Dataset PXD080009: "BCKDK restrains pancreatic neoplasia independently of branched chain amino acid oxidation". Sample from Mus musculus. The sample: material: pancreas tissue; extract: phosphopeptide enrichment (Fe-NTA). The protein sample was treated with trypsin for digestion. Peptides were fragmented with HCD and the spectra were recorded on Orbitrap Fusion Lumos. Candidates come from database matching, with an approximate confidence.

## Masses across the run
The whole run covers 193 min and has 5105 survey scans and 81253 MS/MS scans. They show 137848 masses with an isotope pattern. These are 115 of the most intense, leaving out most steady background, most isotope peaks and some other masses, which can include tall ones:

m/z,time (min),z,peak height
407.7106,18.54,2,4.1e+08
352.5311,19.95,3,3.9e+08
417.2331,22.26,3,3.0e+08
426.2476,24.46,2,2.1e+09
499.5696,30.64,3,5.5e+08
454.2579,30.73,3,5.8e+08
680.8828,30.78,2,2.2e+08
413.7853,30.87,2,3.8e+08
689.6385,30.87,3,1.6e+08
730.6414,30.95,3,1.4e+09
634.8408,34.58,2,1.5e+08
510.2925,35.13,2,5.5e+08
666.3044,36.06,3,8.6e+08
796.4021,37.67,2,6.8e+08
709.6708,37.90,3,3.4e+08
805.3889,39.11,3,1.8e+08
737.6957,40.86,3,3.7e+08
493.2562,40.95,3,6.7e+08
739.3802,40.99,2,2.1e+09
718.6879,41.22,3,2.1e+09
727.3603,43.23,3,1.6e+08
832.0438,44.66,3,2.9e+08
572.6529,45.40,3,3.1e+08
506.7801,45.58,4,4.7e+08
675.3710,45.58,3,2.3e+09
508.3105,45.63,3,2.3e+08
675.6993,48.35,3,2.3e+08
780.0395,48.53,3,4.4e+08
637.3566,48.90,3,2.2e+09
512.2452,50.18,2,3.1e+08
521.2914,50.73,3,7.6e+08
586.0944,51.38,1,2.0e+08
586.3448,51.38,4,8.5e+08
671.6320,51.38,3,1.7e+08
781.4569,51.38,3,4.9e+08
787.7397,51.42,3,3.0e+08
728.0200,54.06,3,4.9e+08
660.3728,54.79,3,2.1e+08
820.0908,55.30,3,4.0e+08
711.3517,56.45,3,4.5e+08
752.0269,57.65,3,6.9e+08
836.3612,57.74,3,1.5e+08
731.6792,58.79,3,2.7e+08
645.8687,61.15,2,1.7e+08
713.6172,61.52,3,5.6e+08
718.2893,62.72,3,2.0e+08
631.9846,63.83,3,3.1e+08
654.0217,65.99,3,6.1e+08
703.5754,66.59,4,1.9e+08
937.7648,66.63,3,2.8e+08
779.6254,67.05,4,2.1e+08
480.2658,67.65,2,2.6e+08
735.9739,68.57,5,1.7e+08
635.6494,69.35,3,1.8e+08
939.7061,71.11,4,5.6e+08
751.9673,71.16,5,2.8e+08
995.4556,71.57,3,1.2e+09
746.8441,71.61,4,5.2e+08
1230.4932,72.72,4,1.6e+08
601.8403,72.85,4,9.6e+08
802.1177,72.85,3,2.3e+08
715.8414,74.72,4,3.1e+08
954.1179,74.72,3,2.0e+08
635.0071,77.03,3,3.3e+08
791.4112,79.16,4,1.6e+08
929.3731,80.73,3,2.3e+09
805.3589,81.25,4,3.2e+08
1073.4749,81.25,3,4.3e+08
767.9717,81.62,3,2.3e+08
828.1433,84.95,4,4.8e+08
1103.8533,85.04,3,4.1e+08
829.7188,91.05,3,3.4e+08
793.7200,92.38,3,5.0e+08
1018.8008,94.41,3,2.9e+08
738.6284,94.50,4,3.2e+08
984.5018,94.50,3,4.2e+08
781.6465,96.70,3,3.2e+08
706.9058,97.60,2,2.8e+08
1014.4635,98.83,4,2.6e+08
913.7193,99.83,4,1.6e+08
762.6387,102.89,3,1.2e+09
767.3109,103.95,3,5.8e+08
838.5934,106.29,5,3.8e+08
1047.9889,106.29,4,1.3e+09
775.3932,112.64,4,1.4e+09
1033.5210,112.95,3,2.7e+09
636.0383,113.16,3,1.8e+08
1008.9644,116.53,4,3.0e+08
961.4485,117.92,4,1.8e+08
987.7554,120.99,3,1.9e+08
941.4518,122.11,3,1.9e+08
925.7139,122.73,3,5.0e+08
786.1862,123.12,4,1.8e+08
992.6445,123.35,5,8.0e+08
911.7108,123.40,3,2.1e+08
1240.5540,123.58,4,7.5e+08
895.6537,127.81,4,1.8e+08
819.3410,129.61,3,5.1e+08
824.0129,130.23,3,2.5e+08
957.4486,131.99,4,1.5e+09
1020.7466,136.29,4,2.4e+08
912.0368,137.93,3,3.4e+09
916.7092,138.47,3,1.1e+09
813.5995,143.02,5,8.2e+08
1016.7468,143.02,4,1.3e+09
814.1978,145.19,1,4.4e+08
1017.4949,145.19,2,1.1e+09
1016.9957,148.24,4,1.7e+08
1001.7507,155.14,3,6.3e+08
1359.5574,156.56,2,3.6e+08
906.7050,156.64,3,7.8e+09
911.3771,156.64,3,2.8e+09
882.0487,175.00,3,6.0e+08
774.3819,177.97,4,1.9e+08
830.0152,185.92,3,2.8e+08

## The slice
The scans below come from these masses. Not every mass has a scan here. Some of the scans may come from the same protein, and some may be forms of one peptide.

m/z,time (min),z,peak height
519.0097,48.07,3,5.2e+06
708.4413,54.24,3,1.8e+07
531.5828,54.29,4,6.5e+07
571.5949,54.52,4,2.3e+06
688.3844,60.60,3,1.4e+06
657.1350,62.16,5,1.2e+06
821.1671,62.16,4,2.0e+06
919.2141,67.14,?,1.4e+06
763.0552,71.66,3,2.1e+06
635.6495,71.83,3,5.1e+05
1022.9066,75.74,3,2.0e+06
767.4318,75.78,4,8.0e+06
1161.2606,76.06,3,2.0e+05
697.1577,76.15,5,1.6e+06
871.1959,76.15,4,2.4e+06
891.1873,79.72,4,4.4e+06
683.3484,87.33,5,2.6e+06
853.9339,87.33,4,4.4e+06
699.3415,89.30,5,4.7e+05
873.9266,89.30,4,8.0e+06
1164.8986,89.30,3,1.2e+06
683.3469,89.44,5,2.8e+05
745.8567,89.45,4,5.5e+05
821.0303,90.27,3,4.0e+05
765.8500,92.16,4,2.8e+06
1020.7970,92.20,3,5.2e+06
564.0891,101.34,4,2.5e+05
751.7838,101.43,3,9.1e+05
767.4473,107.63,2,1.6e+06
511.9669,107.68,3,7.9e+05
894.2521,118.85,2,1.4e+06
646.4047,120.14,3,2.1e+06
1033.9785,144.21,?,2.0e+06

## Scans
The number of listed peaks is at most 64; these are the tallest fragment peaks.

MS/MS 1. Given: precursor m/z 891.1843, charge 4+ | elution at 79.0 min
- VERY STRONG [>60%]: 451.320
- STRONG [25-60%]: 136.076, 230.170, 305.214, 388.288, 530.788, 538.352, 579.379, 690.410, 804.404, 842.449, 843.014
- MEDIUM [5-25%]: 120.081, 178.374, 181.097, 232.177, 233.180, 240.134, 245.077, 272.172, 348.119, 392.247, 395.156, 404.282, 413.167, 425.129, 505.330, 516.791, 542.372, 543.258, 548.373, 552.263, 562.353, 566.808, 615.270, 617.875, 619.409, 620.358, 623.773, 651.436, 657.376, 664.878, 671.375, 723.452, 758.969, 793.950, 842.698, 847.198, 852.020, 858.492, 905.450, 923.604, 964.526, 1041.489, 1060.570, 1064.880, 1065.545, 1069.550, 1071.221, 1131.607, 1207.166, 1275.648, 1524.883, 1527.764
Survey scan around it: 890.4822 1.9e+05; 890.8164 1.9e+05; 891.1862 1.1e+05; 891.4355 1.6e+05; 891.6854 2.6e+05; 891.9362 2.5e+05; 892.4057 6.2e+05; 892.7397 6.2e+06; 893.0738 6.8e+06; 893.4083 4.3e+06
Peaks accounted for:
y1: 451.320
y2: 538.352
y3: 651.436
y4++: 542.372
b7: 1060.570
b7++: 530.788
b8: 1131.607
b10++: 671.375
y10-NH3++: 842.449
cleaved tag: 305.214
Candidates:
- (tmtpro)-TARPNSEAPLS(ph)GS(ph)EDADDSNK(tmtpro)LSK(tmtpro), probability 0.55
- (tmtpro)-TARPNSEAPLS(ph)GSEDADDS(ph)NK(tmtpro)LSK(tmtpro), probability 0.15
- (tmtpro)-TARPNSEAPLSGS(ph)EDADDS(ph)NK(tmtpro)LSK(tmtpro), probability 0.15
These differ only in where the modification sits.
Protein: Eukaryotic translation initiation factor 5B (Eif5b, Q05D44)

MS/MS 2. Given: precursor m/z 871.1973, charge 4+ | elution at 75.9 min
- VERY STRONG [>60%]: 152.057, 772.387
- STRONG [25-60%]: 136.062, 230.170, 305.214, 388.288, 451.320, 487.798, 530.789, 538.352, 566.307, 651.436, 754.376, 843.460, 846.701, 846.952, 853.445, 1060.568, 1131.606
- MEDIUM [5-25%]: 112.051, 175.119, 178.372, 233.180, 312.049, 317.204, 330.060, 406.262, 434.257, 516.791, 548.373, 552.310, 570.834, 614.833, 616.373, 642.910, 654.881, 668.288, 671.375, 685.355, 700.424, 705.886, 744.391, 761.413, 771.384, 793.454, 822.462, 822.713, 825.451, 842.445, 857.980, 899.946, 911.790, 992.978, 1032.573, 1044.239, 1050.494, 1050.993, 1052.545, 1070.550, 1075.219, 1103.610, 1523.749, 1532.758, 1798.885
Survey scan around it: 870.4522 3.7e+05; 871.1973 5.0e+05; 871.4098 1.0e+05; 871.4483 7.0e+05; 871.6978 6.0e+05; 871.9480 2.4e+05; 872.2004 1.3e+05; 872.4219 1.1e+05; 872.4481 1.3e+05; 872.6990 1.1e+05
Peaks accounted for:
y1: 451.320
y2: 538.352
y3: 651.436
y6++: 642.910
y7++: 700.424
y9++: 793.454
b1: 406.262
b3++: 317.204
b7: 1060.568
b7++: 530.789
b8: 1131.606
b8++: 566.307
b9++: 614.833
b10++: 671.375
b3-NH3: 616.373
b11-H3PO4++: 705.886
b15-H3PO4: 1798.885
b15-H3PO4++: 899.946
b17-H3PO4++: 992.978
b18-H3PO4++: 1050.494
a7: 1032.573
a8: 1103.610
precursor-H3PO4++++: 846.701
cleaved tag: 305.214
precursor-H3PO4++++ isotope: 846.952
b18-H3PO4++ isotope: 1050.993
Candidates:
- (tmtpro)-TARPNSEAPLS(ph)GSEDADDSNK(tmtpro)LSK(tmtpro), probability 0.95
- (tmtpro)-TARPNSEAPLSGS(ph)EDADDSNK(tmtpro)LSK(tmtpro), probability 0.05
These differ only in where the modification sits.
Protein: Eukaryotic translation initiation factor 5B (Eif5b, Q05D44)

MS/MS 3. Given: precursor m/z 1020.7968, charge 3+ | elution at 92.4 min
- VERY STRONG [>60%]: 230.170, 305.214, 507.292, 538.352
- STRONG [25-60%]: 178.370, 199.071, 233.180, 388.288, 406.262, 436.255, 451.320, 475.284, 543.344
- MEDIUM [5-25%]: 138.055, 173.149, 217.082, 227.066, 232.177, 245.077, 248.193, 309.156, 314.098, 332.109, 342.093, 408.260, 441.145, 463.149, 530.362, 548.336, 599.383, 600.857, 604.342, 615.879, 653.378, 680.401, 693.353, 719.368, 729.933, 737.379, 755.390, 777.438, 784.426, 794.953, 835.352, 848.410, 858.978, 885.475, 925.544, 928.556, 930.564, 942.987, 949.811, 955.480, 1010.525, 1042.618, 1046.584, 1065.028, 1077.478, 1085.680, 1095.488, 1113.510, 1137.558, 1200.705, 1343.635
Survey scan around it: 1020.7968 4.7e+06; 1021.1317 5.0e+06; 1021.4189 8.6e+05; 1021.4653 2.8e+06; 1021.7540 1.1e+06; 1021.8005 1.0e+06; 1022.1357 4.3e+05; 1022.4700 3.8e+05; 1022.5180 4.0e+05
Peaks accounted for:
y1: 451.320
y2: 538.352
y3: 653.378
y4: 1085.680
y4++: 543.344
y5: 1200.705
y5++: 600.857
y13++: 1113.510
b1: 406.262
b4: 835.352
y8-H2O++: 777.438
y10-H3PO4++: 885.475
y11-H3PO4++: 942.987
b2-H3PO4: 475.284
b4-H3PO4: 737.379
b7-H3PO4: 1095.488
cleaved tag: 305.214
Candidates:
- (tmtpro)-TS(ph)FDENDS(ph)EELEDK(tmtpro)DSK(tmtpro), probability 0.98
Protein: Eukaryotic translation initiation factor 5B (Eif5b, Q05D44)

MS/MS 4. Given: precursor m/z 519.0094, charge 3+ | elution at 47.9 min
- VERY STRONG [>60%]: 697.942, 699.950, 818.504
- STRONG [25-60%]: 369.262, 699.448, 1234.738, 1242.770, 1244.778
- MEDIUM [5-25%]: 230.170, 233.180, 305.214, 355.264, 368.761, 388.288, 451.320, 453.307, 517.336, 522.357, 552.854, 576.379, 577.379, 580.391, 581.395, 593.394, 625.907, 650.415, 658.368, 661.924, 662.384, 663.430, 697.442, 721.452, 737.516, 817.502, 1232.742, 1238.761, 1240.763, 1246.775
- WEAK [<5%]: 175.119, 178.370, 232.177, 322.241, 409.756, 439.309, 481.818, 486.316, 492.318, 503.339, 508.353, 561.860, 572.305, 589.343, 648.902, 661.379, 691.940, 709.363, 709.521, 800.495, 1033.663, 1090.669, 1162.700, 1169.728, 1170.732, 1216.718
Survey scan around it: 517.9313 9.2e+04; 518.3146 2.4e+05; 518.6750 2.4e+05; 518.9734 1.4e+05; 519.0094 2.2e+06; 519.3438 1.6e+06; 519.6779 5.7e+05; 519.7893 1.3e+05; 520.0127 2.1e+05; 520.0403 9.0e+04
Peaks accounted for:
y1: 451.320
y2: 522.357
y3: 593.394
y4: 650.415
y5: 721.452
y6: 818.504
y6++: 409.756
b1: 737.516
b1++: 369.262
b3++: 453.307
b4++: 481.818
b5: 1033.663
b5++: 517.336
b6++: 552.854
a1: 709.521
cleaved tag: 305.214
Candidates:
- (tmtpro)-K(tmtpro)PAGAAK(tmtpro), probability 0.99
Protein: Histone H1.4 (H1-4, P43274) (or a close relative)

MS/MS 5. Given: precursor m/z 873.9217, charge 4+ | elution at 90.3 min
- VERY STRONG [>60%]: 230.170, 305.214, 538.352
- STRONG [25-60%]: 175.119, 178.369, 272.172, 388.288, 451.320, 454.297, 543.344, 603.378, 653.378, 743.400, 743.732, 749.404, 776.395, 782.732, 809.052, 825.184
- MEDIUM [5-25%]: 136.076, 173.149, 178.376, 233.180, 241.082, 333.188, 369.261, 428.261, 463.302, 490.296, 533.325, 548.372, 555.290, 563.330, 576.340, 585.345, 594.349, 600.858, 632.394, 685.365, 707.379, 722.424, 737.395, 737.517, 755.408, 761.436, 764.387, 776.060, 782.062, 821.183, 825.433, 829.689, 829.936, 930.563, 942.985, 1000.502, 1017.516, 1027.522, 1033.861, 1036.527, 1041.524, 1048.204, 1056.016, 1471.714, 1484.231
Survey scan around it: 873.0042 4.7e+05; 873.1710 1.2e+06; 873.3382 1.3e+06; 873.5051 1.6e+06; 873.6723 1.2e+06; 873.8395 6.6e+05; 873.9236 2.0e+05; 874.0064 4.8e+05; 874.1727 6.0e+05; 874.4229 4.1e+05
Against scan 3, the neutral mass is about 432.29 Da heavier. Recurring here: scan 3's y1, y2, y3, y4++ and y5++.
Peaks accounted for:
y1: 451.320
y2: 538.352
y3: 653.378
y4++: 543.344
y5++: 600.858
b1: 737.517
b1++: 369.261
y11-H3PO4++: 942.985
b3-H3PO4++: 454.297
b5-H3PO4++: 585.345
cleaved tag: 305.214
Candidates:
- (tmtpro)-K(tmtpro)TS(ph)FDENDS(ph)EELEDK(tmtpro)DSK(tmtpro), probability 0.85
- (tmtpro)-K(tmtpro)T(ph)SFDENDS(ph)EELEDK(tmtpro)DSK(tmtpro), probability 0.10
These differ only in where the modification sits.
Protein: Eukaryotic translation initiation factor 5B (Eif5b, Q05D44)

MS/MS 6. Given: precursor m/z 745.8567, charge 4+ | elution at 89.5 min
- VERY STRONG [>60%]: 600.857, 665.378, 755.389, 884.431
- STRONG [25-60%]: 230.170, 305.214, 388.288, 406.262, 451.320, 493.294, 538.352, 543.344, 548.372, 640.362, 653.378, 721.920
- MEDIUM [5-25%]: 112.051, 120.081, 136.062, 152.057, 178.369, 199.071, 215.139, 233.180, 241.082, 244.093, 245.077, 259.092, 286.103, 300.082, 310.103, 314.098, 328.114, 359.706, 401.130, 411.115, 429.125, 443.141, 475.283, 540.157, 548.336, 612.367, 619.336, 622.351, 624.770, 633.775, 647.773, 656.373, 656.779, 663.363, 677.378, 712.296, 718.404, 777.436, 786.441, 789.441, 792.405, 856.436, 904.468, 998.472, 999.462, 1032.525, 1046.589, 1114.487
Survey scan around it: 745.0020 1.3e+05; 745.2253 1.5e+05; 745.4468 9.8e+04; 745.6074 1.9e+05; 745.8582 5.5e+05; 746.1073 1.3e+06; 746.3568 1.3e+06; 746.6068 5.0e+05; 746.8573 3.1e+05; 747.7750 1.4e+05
Against scan 3, the neutral mass is about 79.97 Da lighter. Shared peaks include scan 3's b1, y1, y2, y3, y4++ and y5++. Shifted by that mass: that scan's b4 to 755.389.
Peaks accounted for:
y1: 451.320
y2: 538.352
y3: 653.378
y4++: 543.344
y5++: 600.857
y6++: 665.378
y7++: 721.920
y8++: 786.441
b1: 406.262
b2: 493.294
b3: 640.362
b4: 755.389
b5: 884.431
b6: 998.472
y6-H2O++: 656.373
y8-H2O++: 777.436
b2-H2O: 475.283
b3-H2O: 622.351
a3: 612.367
a5: 856.436
int(EE-H2O): 241.082
int(EN): 244.093
int(DE): 245.077
int(EE): 259.092
int(DK(tmtpro)): 548.336
int(DK(tmtpro)D): 663.363
int(EDK(tmtpro)): 677.378
int(EDK(tmtpro)D): 792.405
Imm-F: 120.081
cleaved tag: 305.214
Candidates:
- (tmtpro)-TSFDENDS(ph)EELEDK(tmtpro)DSK(tmtpro), probability 0.99
Protein: Eukaryotic translation initiation factor 5B (Eif5b, Q05D44)

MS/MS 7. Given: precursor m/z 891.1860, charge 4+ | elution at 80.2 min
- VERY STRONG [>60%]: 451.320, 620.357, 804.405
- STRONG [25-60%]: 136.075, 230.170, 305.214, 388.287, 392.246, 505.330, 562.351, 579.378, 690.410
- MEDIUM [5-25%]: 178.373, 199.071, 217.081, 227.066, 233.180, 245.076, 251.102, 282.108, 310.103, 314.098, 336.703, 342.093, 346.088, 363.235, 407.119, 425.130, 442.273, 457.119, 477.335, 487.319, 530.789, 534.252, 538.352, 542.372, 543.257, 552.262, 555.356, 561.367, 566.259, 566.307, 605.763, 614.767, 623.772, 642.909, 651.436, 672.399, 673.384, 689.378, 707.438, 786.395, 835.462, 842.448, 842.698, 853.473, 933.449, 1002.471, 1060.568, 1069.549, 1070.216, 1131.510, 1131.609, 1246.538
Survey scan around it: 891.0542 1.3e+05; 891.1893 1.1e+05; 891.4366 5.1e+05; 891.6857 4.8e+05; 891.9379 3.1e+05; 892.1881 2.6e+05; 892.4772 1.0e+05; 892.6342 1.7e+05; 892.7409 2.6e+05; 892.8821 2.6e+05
Against scan 2, the neutral mass is about 79.95 Da heavier. The peaks in common include scan 2's b7, b7++, b8, b8++, y1, y2, y3 and y6++.
Peaks accounted for:
y1: 451.320
y2: 538.352
y3: 651.436
y4++: 542.372
y6++: 642.909
b7: 1060.568
b7++: 530.789
b8: 1131.609
b8++: 566.307
y10-NH3++: 842.448
cleaved tag: 305.214
Candidates:
- (tmtpro)-TARPNSEAPLS(ph)GS(ph)EDADDSNK(tmtpro)LSK(tmtpro), probability 0.80
- (tmtpro)-TARPNSEAPLS(ph)GSEDADDS(ph)NK(tmtpro)LSK(tmtpro), probability 0.05
These differ only in where the modification sits.
Protein: Eukaryotic translation initiation factor 5B (Eif5b, Q05D44)

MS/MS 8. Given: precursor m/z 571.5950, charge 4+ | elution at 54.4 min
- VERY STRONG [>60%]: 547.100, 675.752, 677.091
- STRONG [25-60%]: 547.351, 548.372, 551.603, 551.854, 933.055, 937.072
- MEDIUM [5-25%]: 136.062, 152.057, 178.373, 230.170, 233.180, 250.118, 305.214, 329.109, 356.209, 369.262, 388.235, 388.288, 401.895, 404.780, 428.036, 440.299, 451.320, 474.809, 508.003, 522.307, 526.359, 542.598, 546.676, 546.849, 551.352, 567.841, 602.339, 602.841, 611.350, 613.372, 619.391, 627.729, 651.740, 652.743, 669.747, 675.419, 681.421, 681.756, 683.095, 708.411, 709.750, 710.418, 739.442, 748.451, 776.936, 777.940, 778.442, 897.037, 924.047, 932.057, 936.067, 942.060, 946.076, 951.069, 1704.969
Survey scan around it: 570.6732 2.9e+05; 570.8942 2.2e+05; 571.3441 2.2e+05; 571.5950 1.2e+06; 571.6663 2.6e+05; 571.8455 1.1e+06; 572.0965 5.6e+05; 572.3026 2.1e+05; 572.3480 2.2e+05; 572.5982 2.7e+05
Peaks accounted for:
y1: 451.320
y2: 548.372
y4++: 526.359
y6++: 619.391
b1++: 369.262
b2++: 404.780
b3++: 440.299
b4-H3PO4++: 474.809
b6-H3PO4++: 567.841
precursor-H3PO4++++: 547.100
cleaved tag: 305.214
precursor-H3PO4++++ isotope: 547.351
Candidates:
- (tmtpro)-K(tmtpro)AAS(ph)GEAK(tmtpro)PK(tmtpro), probability 0.99
Protein: Histone H1.4 (H1-4, P43274) (or a close relative)

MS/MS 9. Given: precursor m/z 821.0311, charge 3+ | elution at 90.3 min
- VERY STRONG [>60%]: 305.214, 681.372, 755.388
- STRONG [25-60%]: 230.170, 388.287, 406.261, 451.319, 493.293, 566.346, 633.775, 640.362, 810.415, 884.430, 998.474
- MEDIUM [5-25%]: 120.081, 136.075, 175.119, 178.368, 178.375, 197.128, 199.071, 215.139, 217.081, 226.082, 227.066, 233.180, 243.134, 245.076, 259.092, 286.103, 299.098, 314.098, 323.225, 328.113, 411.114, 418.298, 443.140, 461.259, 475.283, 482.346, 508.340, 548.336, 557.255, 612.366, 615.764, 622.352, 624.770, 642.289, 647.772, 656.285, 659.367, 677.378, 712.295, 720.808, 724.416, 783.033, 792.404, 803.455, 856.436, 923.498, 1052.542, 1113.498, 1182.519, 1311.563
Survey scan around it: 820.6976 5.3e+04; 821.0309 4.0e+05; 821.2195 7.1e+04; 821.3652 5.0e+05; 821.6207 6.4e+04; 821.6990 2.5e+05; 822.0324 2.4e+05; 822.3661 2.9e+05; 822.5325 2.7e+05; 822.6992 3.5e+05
Relative to scan 6, this peptide measures about 519.33 Da lighter. Recurring here: that scan's b1, b2, b3, b4, b5 and b6.
Peaks accounted for:
y2: 566.346
y3: 681.372
y4: 810.415
y5: 923.498
y6: 1052.542
b1: 406.261
b2: 493.293
b3: 640.362
b4: 755.388
b5: 884.430
b6: 998.474
b7: 1113.498
y2-H2O: 548.336
y4-H2O: 792.404
b2-H2O: 475.283
b3-H2O: 622.352
b8-H3PO4: 1182.519
b9-H3PO4: 1311.563
a3: 612.366
a5: 856.436
int(EL-CO): 215.139
int(DE-CO): 217.081
int(DE-H2O): 227.066
int(EL): 243.134
int(DE): 245.076
int(EE): 259.092
int(EDK(tmtpro)-H2O): 659.367
int(EDK(tmtpro)): 677.378
Imm-F: 120.081
cleaved tag: 305.214
Candidates:
- (tmtpro)-TSFDENDS(ph)EELEDK(tmtpro)D, probability 0.99
Protein: Eukaryotic translation initiation factor 5B (Eif5b, Q05D44)

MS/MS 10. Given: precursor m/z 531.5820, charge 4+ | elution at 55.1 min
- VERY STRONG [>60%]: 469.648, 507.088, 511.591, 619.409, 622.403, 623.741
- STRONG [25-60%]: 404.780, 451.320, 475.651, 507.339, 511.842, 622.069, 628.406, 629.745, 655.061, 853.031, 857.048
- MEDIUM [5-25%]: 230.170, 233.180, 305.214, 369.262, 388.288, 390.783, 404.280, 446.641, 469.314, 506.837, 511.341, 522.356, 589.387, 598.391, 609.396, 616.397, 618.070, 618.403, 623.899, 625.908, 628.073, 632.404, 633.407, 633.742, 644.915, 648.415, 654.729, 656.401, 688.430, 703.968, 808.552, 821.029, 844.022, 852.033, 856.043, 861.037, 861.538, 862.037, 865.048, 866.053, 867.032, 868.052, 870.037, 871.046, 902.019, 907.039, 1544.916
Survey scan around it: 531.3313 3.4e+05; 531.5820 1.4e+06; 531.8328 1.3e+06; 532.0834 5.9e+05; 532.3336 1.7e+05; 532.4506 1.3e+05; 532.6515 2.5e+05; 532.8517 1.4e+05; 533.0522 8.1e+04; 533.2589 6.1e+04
Peaks accounted for:
y1: 451.320
y2: 522.356
y3: 619.409
b1++: 369.262
b2: 808.552
b2++: 404.780
b4+++: 446.641
y4-H3PO4: 688.430
y6-H3PO4++: 609.396
y7-H3PO4++: 644.915
b5-H3PO4++: 703.968
precursor-H3PO4++++: 507.088
cleaved tag: 305.214
precursor-H3PO4++++ isotope: 507.339
Candidates:
- (tmtpro)-K(tmtpro)APK(tmtpro)S(ph)PAK(tmtpro), probability 0.99
Protein: Histone H1.4 (H1-4, P43274)

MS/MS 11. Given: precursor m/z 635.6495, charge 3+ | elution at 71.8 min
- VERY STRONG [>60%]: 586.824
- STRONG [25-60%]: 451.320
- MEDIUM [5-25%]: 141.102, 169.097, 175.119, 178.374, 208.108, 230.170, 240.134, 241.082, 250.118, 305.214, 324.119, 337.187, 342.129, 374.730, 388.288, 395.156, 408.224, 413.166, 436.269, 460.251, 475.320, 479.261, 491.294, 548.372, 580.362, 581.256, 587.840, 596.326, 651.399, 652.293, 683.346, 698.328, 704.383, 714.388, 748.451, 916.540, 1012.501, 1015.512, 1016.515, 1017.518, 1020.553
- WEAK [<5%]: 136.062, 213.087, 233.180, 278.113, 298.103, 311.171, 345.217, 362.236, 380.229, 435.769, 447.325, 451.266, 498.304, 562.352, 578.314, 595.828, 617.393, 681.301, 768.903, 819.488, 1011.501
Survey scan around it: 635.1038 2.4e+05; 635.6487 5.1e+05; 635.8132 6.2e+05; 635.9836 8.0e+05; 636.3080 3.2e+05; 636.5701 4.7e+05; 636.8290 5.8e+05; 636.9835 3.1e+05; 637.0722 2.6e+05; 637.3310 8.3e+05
Peaks accounted for:
y1: 451.320
y2: 580.362
y3: 651.399
y4: 748.451
y4++: 374.730
y5: 819.488
y6: 916.540
y2-H2O: 562.352
b2-H2O: 241.082
b3-H3PO4: 342.129
b4-H3PO4: 413.166
b6-H3PO4: 581.256
b7-H3PO4: 652.293
int(APA): 240.134
int(APAA): 311.171
int(PAAP): 337.187
int(PAAPA): 408.224
int(PAAPAA): 479.261
cleaved tag: 305.214
Candidates:
- (ac)-SET(ph)APAAPAAPAPAEK(tmtpro), probability 0.55
- (ac)-S(ph)ETAPAAPAAPAPAEK(tmtpro), probability 0.45
These differ only in where the modification sits.
Protein: Histone H1.4 (H1-4, P43274)

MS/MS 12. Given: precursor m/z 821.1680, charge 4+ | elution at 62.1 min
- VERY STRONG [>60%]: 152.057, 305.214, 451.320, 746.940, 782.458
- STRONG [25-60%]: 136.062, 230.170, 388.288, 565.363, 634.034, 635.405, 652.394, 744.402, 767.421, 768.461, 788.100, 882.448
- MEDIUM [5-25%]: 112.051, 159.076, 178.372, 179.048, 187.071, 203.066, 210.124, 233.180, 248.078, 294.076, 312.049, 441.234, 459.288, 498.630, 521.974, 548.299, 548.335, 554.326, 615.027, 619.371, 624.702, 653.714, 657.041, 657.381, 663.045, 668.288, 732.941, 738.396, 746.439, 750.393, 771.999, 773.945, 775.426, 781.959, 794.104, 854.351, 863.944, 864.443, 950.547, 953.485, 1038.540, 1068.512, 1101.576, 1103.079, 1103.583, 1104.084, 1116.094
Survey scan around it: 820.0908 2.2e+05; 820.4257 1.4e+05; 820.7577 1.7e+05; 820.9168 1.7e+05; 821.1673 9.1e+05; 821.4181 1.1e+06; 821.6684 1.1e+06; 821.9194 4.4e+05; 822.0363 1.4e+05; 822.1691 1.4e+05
Peaks accounted for:
y1: 451.320
y2: 565.363
y3: 652.394
y4: 767.421
y5: 882.448
y6: 953.485
y7: 1068.512
b8++: 746.940
b9++: 782.458
b9+++: 521.974
b10+++: 554.326
y2-NH3: 548.335
y4-NH3: 750.393
y5-H2O: 864.443
b9-NH3++: 773.945
b13-H3PO4++: 950.547
b16-H3PO4++: 1116.094
cleaved tag: 305.214
Candidates:
- (tmtpro)-K(tmtpro)TARPNSEAPLS(ph)GSEDADDSNK(tmtpro), probability 0.90
- (tmtpro)-K(tmtpro)TARPNSEAPLSGS(ph)EDADDSNK(tmtpro), probability 0.10
These differ only in where the modification sits.
Protein: Eukaryotic translation initiation factor 5B (Eif5b, Q05D44)

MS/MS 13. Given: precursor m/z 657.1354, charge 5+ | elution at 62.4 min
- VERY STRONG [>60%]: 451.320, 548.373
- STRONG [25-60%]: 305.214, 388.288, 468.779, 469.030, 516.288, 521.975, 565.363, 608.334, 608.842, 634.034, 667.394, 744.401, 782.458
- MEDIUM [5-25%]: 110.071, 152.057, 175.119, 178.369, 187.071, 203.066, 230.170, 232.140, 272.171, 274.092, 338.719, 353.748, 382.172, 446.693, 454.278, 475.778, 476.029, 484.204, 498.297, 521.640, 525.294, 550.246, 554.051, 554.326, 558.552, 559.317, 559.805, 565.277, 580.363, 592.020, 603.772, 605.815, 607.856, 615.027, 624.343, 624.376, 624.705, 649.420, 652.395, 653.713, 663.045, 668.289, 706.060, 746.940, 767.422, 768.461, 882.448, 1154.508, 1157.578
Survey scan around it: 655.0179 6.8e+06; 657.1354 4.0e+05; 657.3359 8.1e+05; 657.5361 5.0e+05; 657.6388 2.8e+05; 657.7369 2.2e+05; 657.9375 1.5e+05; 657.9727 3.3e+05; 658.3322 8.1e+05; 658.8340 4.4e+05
The same neutral mass as scan 12, in a different charge state and at about the same time. Shared peaks include that scan's b9++, b9+++, b10+++, y1, y2, y3, y4 and y5.
Peaks accounted for:
y1: 451.320
y2: 565.363
y3: 652.395
y4: 767.422
y5: 882.448
b8++: 746.940
b8+++: 498.297
b9++: 782.458
b9+++: 521.975
b10+++: 554.326
b11+++: 592.020
cleaved tag: 305.214
Candidates:
- (tmtpro)-K(tmtpro)TARPNSEAPLS(ph)GSEDADDSNK(tmtpro), probability 0.55
- (tmtpro)-K(tmtpro)TARPNSEAPLSGS(ph)EDADDSNK(tmtpro), probability 0.30
These differ only in where the modification sits.
Protein: Eukaryotic translation initiation factor 5B (Eif5b, Q05D44)

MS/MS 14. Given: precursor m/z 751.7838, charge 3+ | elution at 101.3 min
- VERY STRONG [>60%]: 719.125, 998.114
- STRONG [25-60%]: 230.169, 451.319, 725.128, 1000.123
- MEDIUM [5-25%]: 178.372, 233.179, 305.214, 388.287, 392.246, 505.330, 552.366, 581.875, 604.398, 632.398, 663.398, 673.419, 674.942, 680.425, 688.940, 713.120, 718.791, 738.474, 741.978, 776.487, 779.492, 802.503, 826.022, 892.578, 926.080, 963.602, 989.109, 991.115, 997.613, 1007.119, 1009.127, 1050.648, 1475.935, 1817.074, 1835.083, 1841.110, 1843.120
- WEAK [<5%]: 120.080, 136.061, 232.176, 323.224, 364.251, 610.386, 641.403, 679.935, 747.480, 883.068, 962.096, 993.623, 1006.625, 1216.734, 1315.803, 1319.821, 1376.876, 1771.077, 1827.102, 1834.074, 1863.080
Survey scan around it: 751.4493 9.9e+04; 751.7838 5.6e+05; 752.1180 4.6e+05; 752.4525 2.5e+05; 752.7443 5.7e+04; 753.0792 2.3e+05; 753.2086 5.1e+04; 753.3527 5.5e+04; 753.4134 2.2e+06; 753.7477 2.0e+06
Peaks accounted for:
y1: 451.319
y2: 552.366
y3: 680.425
y4: 779.492
y5: 892.578
y6: 993.623
y7: 1050.648
y8++: 741.978
b1: 392.246
b2: 505.330
b3: 604.398
y3-NH3: 663.398
y9-H3PO4++: 776.487
y10-H3PO4++: 826.022
b4-H3PO4: 673.419
b6-H3PO4++: 581.875
b7-H3PO4++: 632.398
b8-H3PO4: 1376.876
b8-H3PO4++: 688.940
b9-H3PO4: 1475.935
b9-H3PO4++: 738.474
b10-H3PO4++: 802.503
a1: 364.251
precursor-H3PO4+++: 719.125
cleaved tag: 305.214
Candidates:
- (tmtpro)-SLVS(ph)K(tmtpro)GTLVQTK(tmtpro), probability 0.99
Protein: Histone H1.4 (H1-4, P43274) (or a close relative)

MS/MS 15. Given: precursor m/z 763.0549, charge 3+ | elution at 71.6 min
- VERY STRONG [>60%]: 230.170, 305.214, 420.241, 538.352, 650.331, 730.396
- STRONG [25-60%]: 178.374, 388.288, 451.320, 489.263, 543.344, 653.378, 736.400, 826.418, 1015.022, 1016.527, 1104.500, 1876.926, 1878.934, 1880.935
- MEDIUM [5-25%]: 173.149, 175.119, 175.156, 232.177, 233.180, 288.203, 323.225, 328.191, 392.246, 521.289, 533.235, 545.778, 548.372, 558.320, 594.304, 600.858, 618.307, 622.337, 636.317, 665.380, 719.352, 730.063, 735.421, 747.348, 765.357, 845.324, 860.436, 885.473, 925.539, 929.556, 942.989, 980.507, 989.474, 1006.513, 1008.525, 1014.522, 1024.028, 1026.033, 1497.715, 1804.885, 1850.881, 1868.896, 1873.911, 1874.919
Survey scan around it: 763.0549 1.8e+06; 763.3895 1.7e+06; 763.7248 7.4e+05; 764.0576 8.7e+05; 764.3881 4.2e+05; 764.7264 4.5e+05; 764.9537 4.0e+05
Relative to scan 6, this peptide measures about 693.25 Da lighter. Recurring here: scan 6's y1, y2, y3, y4++, y5++ and y6++.
Peaks accounted for:
y1: 451.320
y2: 538.352
y3: 653.378
y4++: 543.344
y5++: 600.858
y6++: 665.380
b1: 420.241
b4: 845.324
y10-NH3: 1850.881
y10-H3PO4++: 885.473
b2-H3PO4: 489.263
b3-H3PO4: 618.307
b4-H3PO4: 747.348
b5-H3PO4: 860.436
b6-H3PO4: 989.474
b7-H3PO4: 1104.500
b9-H3PO4++: 826.418
a1: 392.246
precursor-H3PO4+++: 730.396
cleaved tag: 305.214
Candidates:
- (tmtpro)-DS(ph)EELEDK(tmtpro)DSK(tmtpro), probability 0.99
Protein: Eukaryotic translation initiation factor 5B (Eif5b, Q05D44)

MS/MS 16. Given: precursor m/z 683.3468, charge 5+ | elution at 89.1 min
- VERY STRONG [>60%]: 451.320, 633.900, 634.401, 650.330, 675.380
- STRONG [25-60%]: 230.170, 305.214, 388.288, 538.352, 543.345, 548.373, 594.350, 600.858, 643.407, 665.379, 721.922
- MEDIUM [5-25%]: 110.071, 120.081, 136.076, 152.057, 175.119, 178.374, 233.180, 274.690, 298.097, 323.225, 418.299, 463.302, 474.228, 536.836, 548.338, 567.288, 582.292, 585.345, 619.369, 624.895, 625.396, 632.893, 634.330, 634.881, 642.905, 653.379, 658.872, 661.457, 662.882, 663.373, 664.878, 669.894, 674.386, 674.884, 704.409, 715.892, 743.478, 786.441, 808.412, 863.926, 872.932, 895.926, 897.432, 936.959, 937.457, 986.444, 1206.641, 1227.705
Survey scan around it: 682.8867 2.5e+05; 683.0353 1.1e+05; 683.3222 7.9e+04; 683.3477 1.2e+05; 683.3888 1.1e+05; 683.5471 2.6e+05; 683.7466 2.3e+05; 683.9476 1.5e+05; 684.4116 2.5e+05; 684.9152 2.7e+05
Against scan 5, the neutral mass is about 79.96 Da lighter. The peaks in common include scan 5's y1, y2, y3, y4++ and y5++.
Peaks accounted for:
y1: 451.320
y2: 538.352
y3: 653.379
y4++: 543.345
y5++: 600.858
y6++: 665.379
y7++: 721.922
y8++: 786.441
b3++: 463.302
b4++: 536.836
b5++: 594.350
b6++: 658.872
b7++: 715.892
b5-H2O++: 585.345
b11-H3PO4++: 936.959
Imm-F: 120.081
cleaved tag: 305.214
b11-H3PO4++ isotope: 937.457
Candidates:
- (tmtpro)-K(tmtpro)TSFDENDS(ph)EELEDK(tmtpro)DSK(tmtpro), probability 0.99
Protein: Eukaryotic translation initiation factor 5B (Eif5b, Q05D44)

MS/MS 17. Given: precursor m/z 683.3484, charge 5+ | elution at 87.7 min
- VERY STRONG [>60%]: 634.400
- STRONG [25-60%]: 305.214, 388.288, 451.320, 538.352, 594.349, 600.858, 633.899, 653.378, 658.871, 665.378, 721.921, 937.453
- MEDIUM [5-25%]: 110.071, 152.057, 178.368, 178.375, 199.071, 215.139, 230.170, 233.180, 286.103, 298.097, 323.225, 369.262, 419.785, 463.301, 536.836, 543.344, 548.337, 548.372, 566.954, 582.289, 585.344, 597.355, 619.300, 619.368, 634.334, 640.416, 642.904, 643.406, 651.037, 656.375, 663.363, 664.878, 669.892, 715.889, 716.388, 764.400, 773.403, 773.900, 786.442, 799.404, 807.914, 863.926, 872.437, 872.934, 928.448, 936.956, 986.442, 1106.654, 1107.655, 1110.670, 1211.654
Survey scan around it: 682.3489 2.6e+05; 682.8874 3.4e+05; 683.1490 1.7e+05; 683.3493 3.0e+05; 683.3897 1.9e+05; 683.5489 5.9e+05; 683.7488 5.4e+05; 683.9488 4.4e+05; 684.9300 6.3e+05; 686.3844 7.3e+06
Same precursor as scan 16. The peaks in common include scan 16's y1, y2, y3, y4++, y5++, y6++, y7++ and y8++.
Peaks accounted for:
y1: 451.320
y2: 538.352
y3: 653.378
y4++: 543.344
y5++: 600.858
y6++: 665.378
y7++: 721.921
y8++: 786.442
b1++: 369.262
b2++: 419.785
b3++: 463.301
b4++: 536.836
b5++: 594.349
b6++: 658.871
b7++: 715.889
b8++: 773.403
y6-H2O++: 656.375
b5-H2O++: 585.344
b8-H2O++: 764.400
b9-H3PO4++: 807.914
b10-H3PO4++: 872.437
b11-H3PO4++: 936.956
int(DK(tmtpro)): 548.337
int(DK(tmtpro)D): 663.363
cleaved tag: 305.214
b7++ isotope: 716.388
b8++ isotope: 773.900
b11-H3PO4++ isotope: 937.453
Candidates:
- (tmtpro)-K(tmtpro)TSFDENDS(ph)EELEDK(tmtpro)DSK(tmtpro), probability 0.99
Protein: Eukaryotic translation initiation factor 5B (Eif5b, Q05D44)

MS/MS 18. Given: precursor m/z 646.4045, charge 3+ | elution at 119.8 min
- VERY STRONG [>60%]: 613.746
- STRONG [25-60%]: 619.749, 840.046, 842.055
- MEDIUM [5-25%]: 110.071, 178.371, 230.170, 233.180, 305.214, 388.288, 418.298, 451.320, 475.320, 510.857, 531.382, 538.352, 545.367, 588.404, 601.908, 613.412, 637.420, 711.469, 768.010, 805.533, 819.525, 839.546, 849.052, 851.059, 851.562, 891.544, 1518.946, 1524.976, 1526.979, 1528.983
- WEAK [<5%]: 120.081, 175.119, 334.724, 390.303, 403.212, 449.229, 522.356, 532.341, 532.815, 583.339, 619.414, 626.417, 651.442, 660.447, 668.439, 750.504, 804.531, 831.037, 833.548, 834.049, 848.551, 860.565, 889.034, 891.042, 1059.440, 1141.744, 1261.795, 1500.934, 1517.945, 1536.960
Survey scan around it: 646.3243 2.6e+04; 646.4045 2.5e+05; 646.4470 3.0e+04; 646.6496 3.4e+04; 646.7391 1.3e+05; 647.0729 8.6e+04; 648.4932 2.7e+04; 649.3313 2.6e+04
Peaks accounted for:
y1: 451.320
y2: 538.352
y3: 637.420
y4: 750.504
b1: 418.298
b2: 475.320
b3: 588.404
b4++: 510.857
y3-H2O: 619.414
y5-H3PO4: 819.525
y6-H3PO4++: 626.417
y8-H3PO4++: 711.469
b5-H3PO4++: 545.367
b6-H3PO4++: 601.908
b7-H3PO4++: 651.442
a1: 390.303
precursor-H3PO4+++: 613.746
cleaved tag: 305.214
Candidates:
- (tmtpro)-LGLK(tmtpro)S(ph)LVSK(tmtpro), probability 0.99
Protein: Histone H1.4 (H1-4, P43274) (or a close relative)

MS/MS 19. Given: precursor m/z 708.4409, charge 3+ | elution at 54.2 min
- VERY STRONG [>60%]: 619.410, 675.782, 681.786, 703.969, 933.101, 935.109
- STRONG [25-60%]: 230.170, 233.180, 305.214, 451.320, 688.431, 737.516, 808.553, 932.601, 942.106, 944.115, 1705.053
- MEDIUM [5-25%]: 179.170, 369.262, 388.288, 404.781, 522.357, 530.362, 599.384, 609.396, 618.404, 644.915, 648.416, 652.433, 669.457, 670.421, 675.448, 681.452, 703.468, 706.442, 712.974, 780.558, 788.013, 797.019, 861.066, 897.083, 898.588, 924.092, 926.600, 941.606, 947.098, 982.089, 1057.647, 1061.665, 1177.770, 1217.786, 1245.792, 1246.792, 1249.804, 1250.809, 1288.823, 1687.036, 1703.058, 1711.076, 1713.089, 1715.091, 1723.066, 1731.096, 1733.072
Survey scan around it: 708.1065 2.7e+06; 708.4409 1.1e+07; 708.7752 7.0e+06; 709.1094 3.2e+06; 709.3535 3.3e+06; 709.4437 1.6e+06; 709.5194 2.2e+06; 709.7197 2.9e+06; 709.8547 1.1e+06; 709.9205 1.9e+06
Same neutral mass as scan 10, at another charge. Shared peaks include that scan's b1++, b2, b2++, y1, y2 and y3.
Peaks accounted for:
y1: 451.320
y2: 522.357
y3: 619.410
b1: 737.516
b1++: 369.262
b2: 808.553
b2++: 404.781
b4++: 669.457
y4-H3PO4: 688.431
y6-H3PO4: 1217.786
y6-H3PO4++: 609.396
y7-H3PO4: 1288.823
y7-H3PO4++: 644.915
b5-H3PO4++: 703.969
b7-H3PO4++: 788.013
a2: 780.558
precursor-H3PO4+++: 675.782
cleaved tag: 305.214
Candidates:
- (tmtpro)-K(tmtpro)APK(tmtpro)S(ph)PAK(tmtpro), probability 0.99
Protein: Histone H1.4 (H1-4, P43274)

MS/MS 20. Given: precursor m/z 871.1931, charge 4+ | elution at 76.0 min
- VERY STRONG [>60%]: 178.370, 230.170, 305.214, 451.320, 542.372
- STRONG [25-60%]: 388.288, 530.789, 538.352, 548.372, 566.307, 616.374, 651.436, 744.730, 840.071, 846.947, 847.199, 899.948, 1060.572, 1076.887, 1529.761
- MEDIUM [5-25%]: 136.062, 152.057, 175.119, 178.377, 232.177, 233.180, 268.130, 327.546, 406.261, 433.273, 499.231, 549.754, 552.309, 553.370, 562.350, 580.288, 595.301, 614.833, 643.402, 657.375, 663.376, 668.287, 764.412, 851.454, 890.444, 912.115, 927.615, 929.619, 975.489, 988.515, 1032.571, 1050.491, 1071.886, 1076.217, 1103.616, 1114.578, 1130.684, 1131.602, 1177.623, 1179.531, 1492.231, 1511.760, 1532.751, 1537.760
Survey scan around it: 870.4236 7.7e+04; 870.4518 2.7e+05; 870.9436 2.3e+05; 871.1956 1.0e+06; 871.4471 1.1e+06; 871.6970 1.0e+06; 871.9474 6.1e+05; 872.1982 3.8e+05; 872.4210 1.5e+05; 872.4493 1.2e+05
Same precursor as scan 2 and at about the same time. Recurring here: that scan's b7, b7++, b8, b8++, b9++, y1, y2 and y3.
Peaks accounted for:
y1: 451.320
y2: 538.352
y3: 651.436
y4++: 542.372
b1: 406.261
b7: 1060.572
b7++: 530.789
b8: 1131.602
b8++: 566.307
b9++: 614.833
y23-H2O++: 1529.761
b3-NH3: 616.374
b8-NH3: 1114.578
b15-H3PO4++: 899.948
b18-H3PO4++: 1050.491
a7: 1032.571
a8: 1103.616
cleaved tag: 305.214
Candidates:
- (tmtpro)-TARPNSEAPLS(ph)GSEDADDSNK(tmtpro)LSK(tmtpro), probability 0.55
- (tmtpro)-TARPNSEAPLSGS(ph)EDADDSNK(tmtpro)LSK(tmtpro), probability 0.35
These differ only in where the modification sits.
Protein: Eukaryotic translation initiation factor 5B (Eif5b, Q05D44)

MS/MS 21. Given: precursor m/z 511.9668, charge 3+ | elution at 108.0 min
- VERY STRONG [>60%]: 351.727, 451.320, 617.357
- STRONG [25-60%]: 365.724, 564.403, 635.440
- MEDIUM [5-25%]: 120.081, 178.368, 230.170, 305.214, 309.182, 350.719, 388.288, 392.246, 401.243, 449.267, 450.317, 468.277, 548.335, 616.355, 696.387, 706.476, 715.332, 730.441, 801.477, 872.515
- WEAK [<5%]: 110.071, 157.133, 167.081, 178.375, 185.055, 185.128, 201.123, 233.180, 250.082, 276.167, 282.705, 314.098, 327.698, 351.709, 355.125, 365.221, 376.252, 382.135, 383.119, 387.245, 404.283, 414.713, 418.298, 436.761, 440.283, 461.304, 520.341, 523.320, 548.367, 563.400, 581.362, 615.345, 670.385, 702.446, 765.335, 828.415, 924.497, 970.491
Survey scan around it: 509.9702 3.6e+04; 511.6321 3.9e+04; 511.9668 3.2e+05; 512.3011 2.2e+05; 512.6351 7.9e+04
Peaks accounted for:
y1: 451.320
y2: 564.403
y2++: 282.705
y3: 635.440
y4: 706.476
b1: 392.246
b2: 449.267
b3: 548.335
b4: 715.332
b5: 828.415
b7: 970.491
b4-H3PO4: 617.357
b5-H3PO4: 730.441
b6-H3PO4: 801.477
b7-H3PO4: 872.515
a3: 520.341
int(LA-CO): 157.133
int(LA): 185.128
cleaved tag: 305.214
Candidates:
- (tmtpro)-SGVS(ph)LAALK(tmtpro), probability 0.99
Protein: Histone H1.4 (H1-4, P43274) (or a close relative)

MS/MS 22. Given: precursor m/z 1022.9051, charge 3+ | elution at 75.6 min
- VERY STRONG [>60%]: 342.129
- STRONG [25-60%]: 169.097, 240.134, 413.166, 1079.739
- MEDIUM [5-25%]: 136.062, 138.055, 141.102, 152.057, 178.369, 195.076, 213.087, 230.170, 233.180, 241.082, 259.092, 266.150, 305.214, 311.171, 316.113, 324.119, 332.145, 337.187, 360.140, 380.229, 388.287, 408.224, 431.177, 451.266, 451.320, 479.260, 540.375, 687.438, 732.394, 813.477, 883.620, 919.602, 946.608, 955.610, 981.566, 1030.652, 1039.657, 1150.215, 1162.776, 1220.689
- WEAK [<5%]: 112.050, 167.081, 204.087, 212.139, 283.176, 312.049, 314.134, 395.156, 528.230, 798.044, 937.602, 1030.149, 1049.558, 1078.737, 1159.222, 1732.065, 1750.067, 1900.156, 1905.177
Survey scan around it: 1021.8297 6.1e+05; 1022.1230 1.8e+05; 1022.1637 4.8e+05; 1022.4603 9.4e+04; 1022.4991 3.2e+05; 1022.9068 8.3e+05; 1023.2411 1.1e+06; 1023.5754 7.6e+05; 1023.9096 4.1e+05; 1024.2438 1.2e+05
Peaks accounted for:
y1: 451.320
y2: 883.620
y4: 1079.739
y4++: 540.375
b2: 259.092
b3: 360.140
b4: 431.177
b5: 528.230
y5-H3PO4: 1162.776
y6-H3PO4++: 798.044
y9-H3PO4++: 946.608
y11-H3PO4++: 1030.652
y14-H3PO4++: 1150.215
b2-H2O: 241.082
b3-H2O: 342.129
b4-H2O: 413.166
a3: 332.145
int(AP-CO): 141.102
int(AP): 169.097
int(APA): 240.134
int(PAP): 266.150
int(APAA): 311.171
int(PAAP): 337.187
int(PAAPA): 408.224
int(PAAPAA): 479.260
cleaved tag: 305.214
Candidates:
- (ac)-SETAPAAPAAPAPAEK(tmtpro)T(ph)PVK(tmtpro)K(tmtpro), probability 0.99
Protein: Histone H1.4 (H1-4, P43274)

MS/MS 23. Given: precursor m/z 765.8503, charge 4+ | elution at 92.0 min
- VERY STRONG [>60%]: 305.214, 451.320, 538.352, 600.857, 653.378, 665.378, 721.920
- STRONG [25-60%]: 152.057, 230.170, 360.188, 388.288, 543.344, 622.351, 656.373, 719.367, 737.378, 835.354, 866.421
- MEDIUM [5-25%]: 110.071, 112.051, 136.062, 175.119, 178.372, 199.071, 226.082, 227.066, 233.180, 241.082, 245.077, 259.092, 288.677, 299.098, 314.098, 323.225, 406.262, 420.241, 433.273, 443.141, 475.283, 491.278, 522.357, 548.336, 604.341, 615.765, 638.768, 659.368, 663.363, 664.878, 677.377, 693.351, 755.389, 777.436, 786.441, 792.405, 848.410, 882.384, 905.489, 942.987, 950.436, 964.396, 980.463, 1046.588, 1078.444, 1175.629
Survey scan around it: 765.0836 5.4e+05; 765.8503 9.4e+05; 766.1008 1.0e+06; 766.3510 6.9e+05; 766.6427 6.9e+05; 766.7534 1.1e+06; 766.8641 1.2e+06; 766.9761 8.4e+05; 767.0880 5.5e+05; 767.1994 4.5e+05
The same neutral mass as scan 3, in a different charge state and at about the same time. Recurring here: scan 3's b1, b4, y1, y2, y3, y4++ and y5++.
Peaks accounted for:
y1: 451.320
y2: 538.352
y3: 653.378
y4++: 543.344
y5++: 600.857
y6++: 665.378
y7++: 721.920
y8++: 786.441
b1: 406.262
b4: 835.354
b5: 964.396
b6: 1078.444
y6-H2O++: 656.373
y8-H2O++: 777.436
y11-H3PO4++: 942.987
b2-H3PO4: 475.283
b3-H3PO4: 622.351
b4-H3PO4: 737.378
b5-H3PO4: 866.421
b6-H3PO4: 980.463
int(DE-H2O): 227.066
int(EE-H2O): 241.082
int(DE): 245.077
int(EE): 259.092
int(DK(tmtpro)): 548.336
int(EDK(tmtpro)-H2O): 659.368
int(DK(tmtpro)D): 663.363
int(EDK(tmtpro)): 677.377
int(EDK(tmtpro)D): 792.405
cleaved tag: 305.214
Candidates:
- (tmtpro)-TS(ph)FDENDS(ph)EELEDK(tmtpro)DSK(tmtpro), probability 0.98
Protein: Eukaryotic translation initiation factor 5B (Eif5b, Q05D44)

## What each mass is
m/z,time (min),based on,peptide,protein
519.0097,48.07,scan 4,(tmtpro)-K(tmtpro)PAGAAK(tmtpro),H1-4 (or a close relative)
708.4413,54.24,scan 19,(tmtpro)-K(tmtpro)APK(tmtpro)S(ph)PAK(tmtpro),H1-4
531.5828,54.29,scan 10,(tmtpro)-K(tmtpro)APK(tmtpro)S(ph)PAK(tmtpro),H1-4
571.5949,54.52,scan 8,(tmtpro)-K(tmtpro)AAS(ph)GEAK(tmtpro)PK(tmtpro),H1-4 (or a close relative)
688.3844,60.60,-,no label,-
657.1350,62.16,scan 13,(tmtpro)-K(tmtpro)TARPNSEAPLS(ph)GSEDADDSNK(tmtpro) (site uncertain),Eif5b
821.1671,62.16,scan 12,(tmtpro)-K(tmtpro)TARPNSEAPLS(ph)GSEDADDSNK(tmtpro) (site uncertain),Eif5b
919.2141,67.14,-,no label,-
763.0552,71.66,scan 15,(tmtpro)-DS(ph)EELEDK(tmtpro)DSK(tmtpro),Eif5b
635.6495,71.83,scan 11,(ac)-SET(ph)APAAPAAPAPAEK(tmtpro) (site uncertain),H1-4
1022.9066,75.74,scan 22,(ac)-SETAPAAPAAPAPAEK(tmtpro)T(ph)PVK(tmtpro)K(tmtpro),H1-4
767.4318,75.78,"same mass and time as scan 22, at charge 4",(ac)-SETAPAAPAAPAPAEK(tmtpro)T(ph)PVK(tmtpro)K(tmtpro),H1-4
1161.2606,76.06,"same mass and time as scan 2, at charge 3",(tmtpro)-TARPNSEAPLS(ph)GSEDADDSNK(tmtpro)LSK(tmtpro) (site uncertain),Eif5b
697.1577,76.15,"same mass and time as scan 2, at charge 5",(tmtpro)-TARPNSEAPLS(ph)GSEDADDSNK(tmtpro)LSK(tmtpro) (site uncertain),Eif5b
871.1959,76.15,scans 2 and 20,(tmtpro)-TARPNSEAPLS(ph)GSEDADDSNK(tmtpro)LSK(tmtpro) (site uncertain),Eif5b
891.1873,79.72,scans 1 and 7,(tmtpro)-TARPNSEAPLS(ph)GS(ph)EDADDSNK(tmtpro)LSK(tmtpro) (site uncertain),Eif5b
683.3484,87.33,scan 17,(tmtpro)-K(tmtpro)TSFDENDS(ph)EELEDK(tmtpro)DSK(tmtpro),Eif5b
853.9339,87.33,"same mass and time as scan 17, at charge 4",(tmtpro)-K(tmtpro)TSFDENDS(ph)EELEDK(tmtpro)DSK(tmtpro),Eif5b
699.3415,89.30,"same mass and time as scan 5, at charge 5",(tmtpro)-K(tmtpro)TS(ph)FDENDS(ph)EELEDK(tmtpro)DSK(tmtpro) (site uncertain),Eif5b
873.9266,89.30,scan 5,(tmtpro)-K(tmtpro)TS(ph)FDENDS(ph)EELEDK(tmtpro)DSK(tmtpro) (site uncertain),Eif5b
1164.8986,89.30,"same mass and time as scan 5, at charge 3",(tmtpro)-K(tmtpro)TS(ph)FDENDS(ph)EELEDK(tmtpro)DSK(tmtpro) (site uncertain),Eif5b
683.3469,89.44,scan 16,(tmtpro)-K(tmtpro)TSFDENDS(ph)EELEDK(tmtpro)DSK(tmtpro),Eif5b
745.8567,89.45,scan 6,(tmtpro)-TSFDENDS(ph)EELEDK(tmtpro)DSK(tmtpro),Eif5b
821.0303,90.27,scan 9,(tmtpro)-TSFDENDS(ph)EELEDK(tmtpro)D,Eif5b
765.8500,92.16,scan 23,(tmtpro)-TS(ph)FDENDS(ph)EELEDK(tmtpro)DSK(tmtpro),Eif5b
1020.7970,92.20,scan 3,(tmtpro)-TS(ph)FDENDS(ph)EELEDK(tmtpro)DSK(tmtpro),Eif5b
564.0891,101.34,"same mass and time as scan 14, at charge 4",(tmtpro)-SLVS(ph)K(tmtpro)GTLVQTK(tmtpro),H1-4 (or a close relative)
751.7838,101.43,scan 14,(tmtpro)-SLVS(ph)K(tmtpro)GTLVQTK(tmtpro),H1-4 (or a close relative)
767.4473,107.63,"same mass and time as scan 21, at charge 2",(tmtpro)-SGVS(ph)LAALK(tmtpro),H1-4 (or a close relative)
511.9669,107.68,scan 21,(tmtpro)-SGVS(ph)LAALK(tmtpro),H1-4 (or a close relative)
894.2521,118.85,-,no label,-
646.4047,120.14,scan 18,(tmtpro)-LGLK(tmtpro)S(ph)LVSK(tmtpro),H1-4 (or a close relative)
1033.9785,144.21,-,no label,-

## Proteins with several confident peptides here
- Scans 1, 2, 3, 5, 6, 7, 9, 12, 13, 15, 16, 17, 20 and 23: 6 peptides of Eukaryotic translation initiation factor 5B (Eif5b, Q05D44). These scans cover residues 106-123 and 126-150 of its 1216 residues.
- Scans 4, 8, 10, 11, 14, 18, 19, 21 and 22: 8 peptides of Histone H1.4 (H1-4, P43274). These scans cover residues 2-22, 55-63, 82-97, 110-119, 130-136 and 183-190 of its 219 residues. 5 of the peptides could also come from a close relative.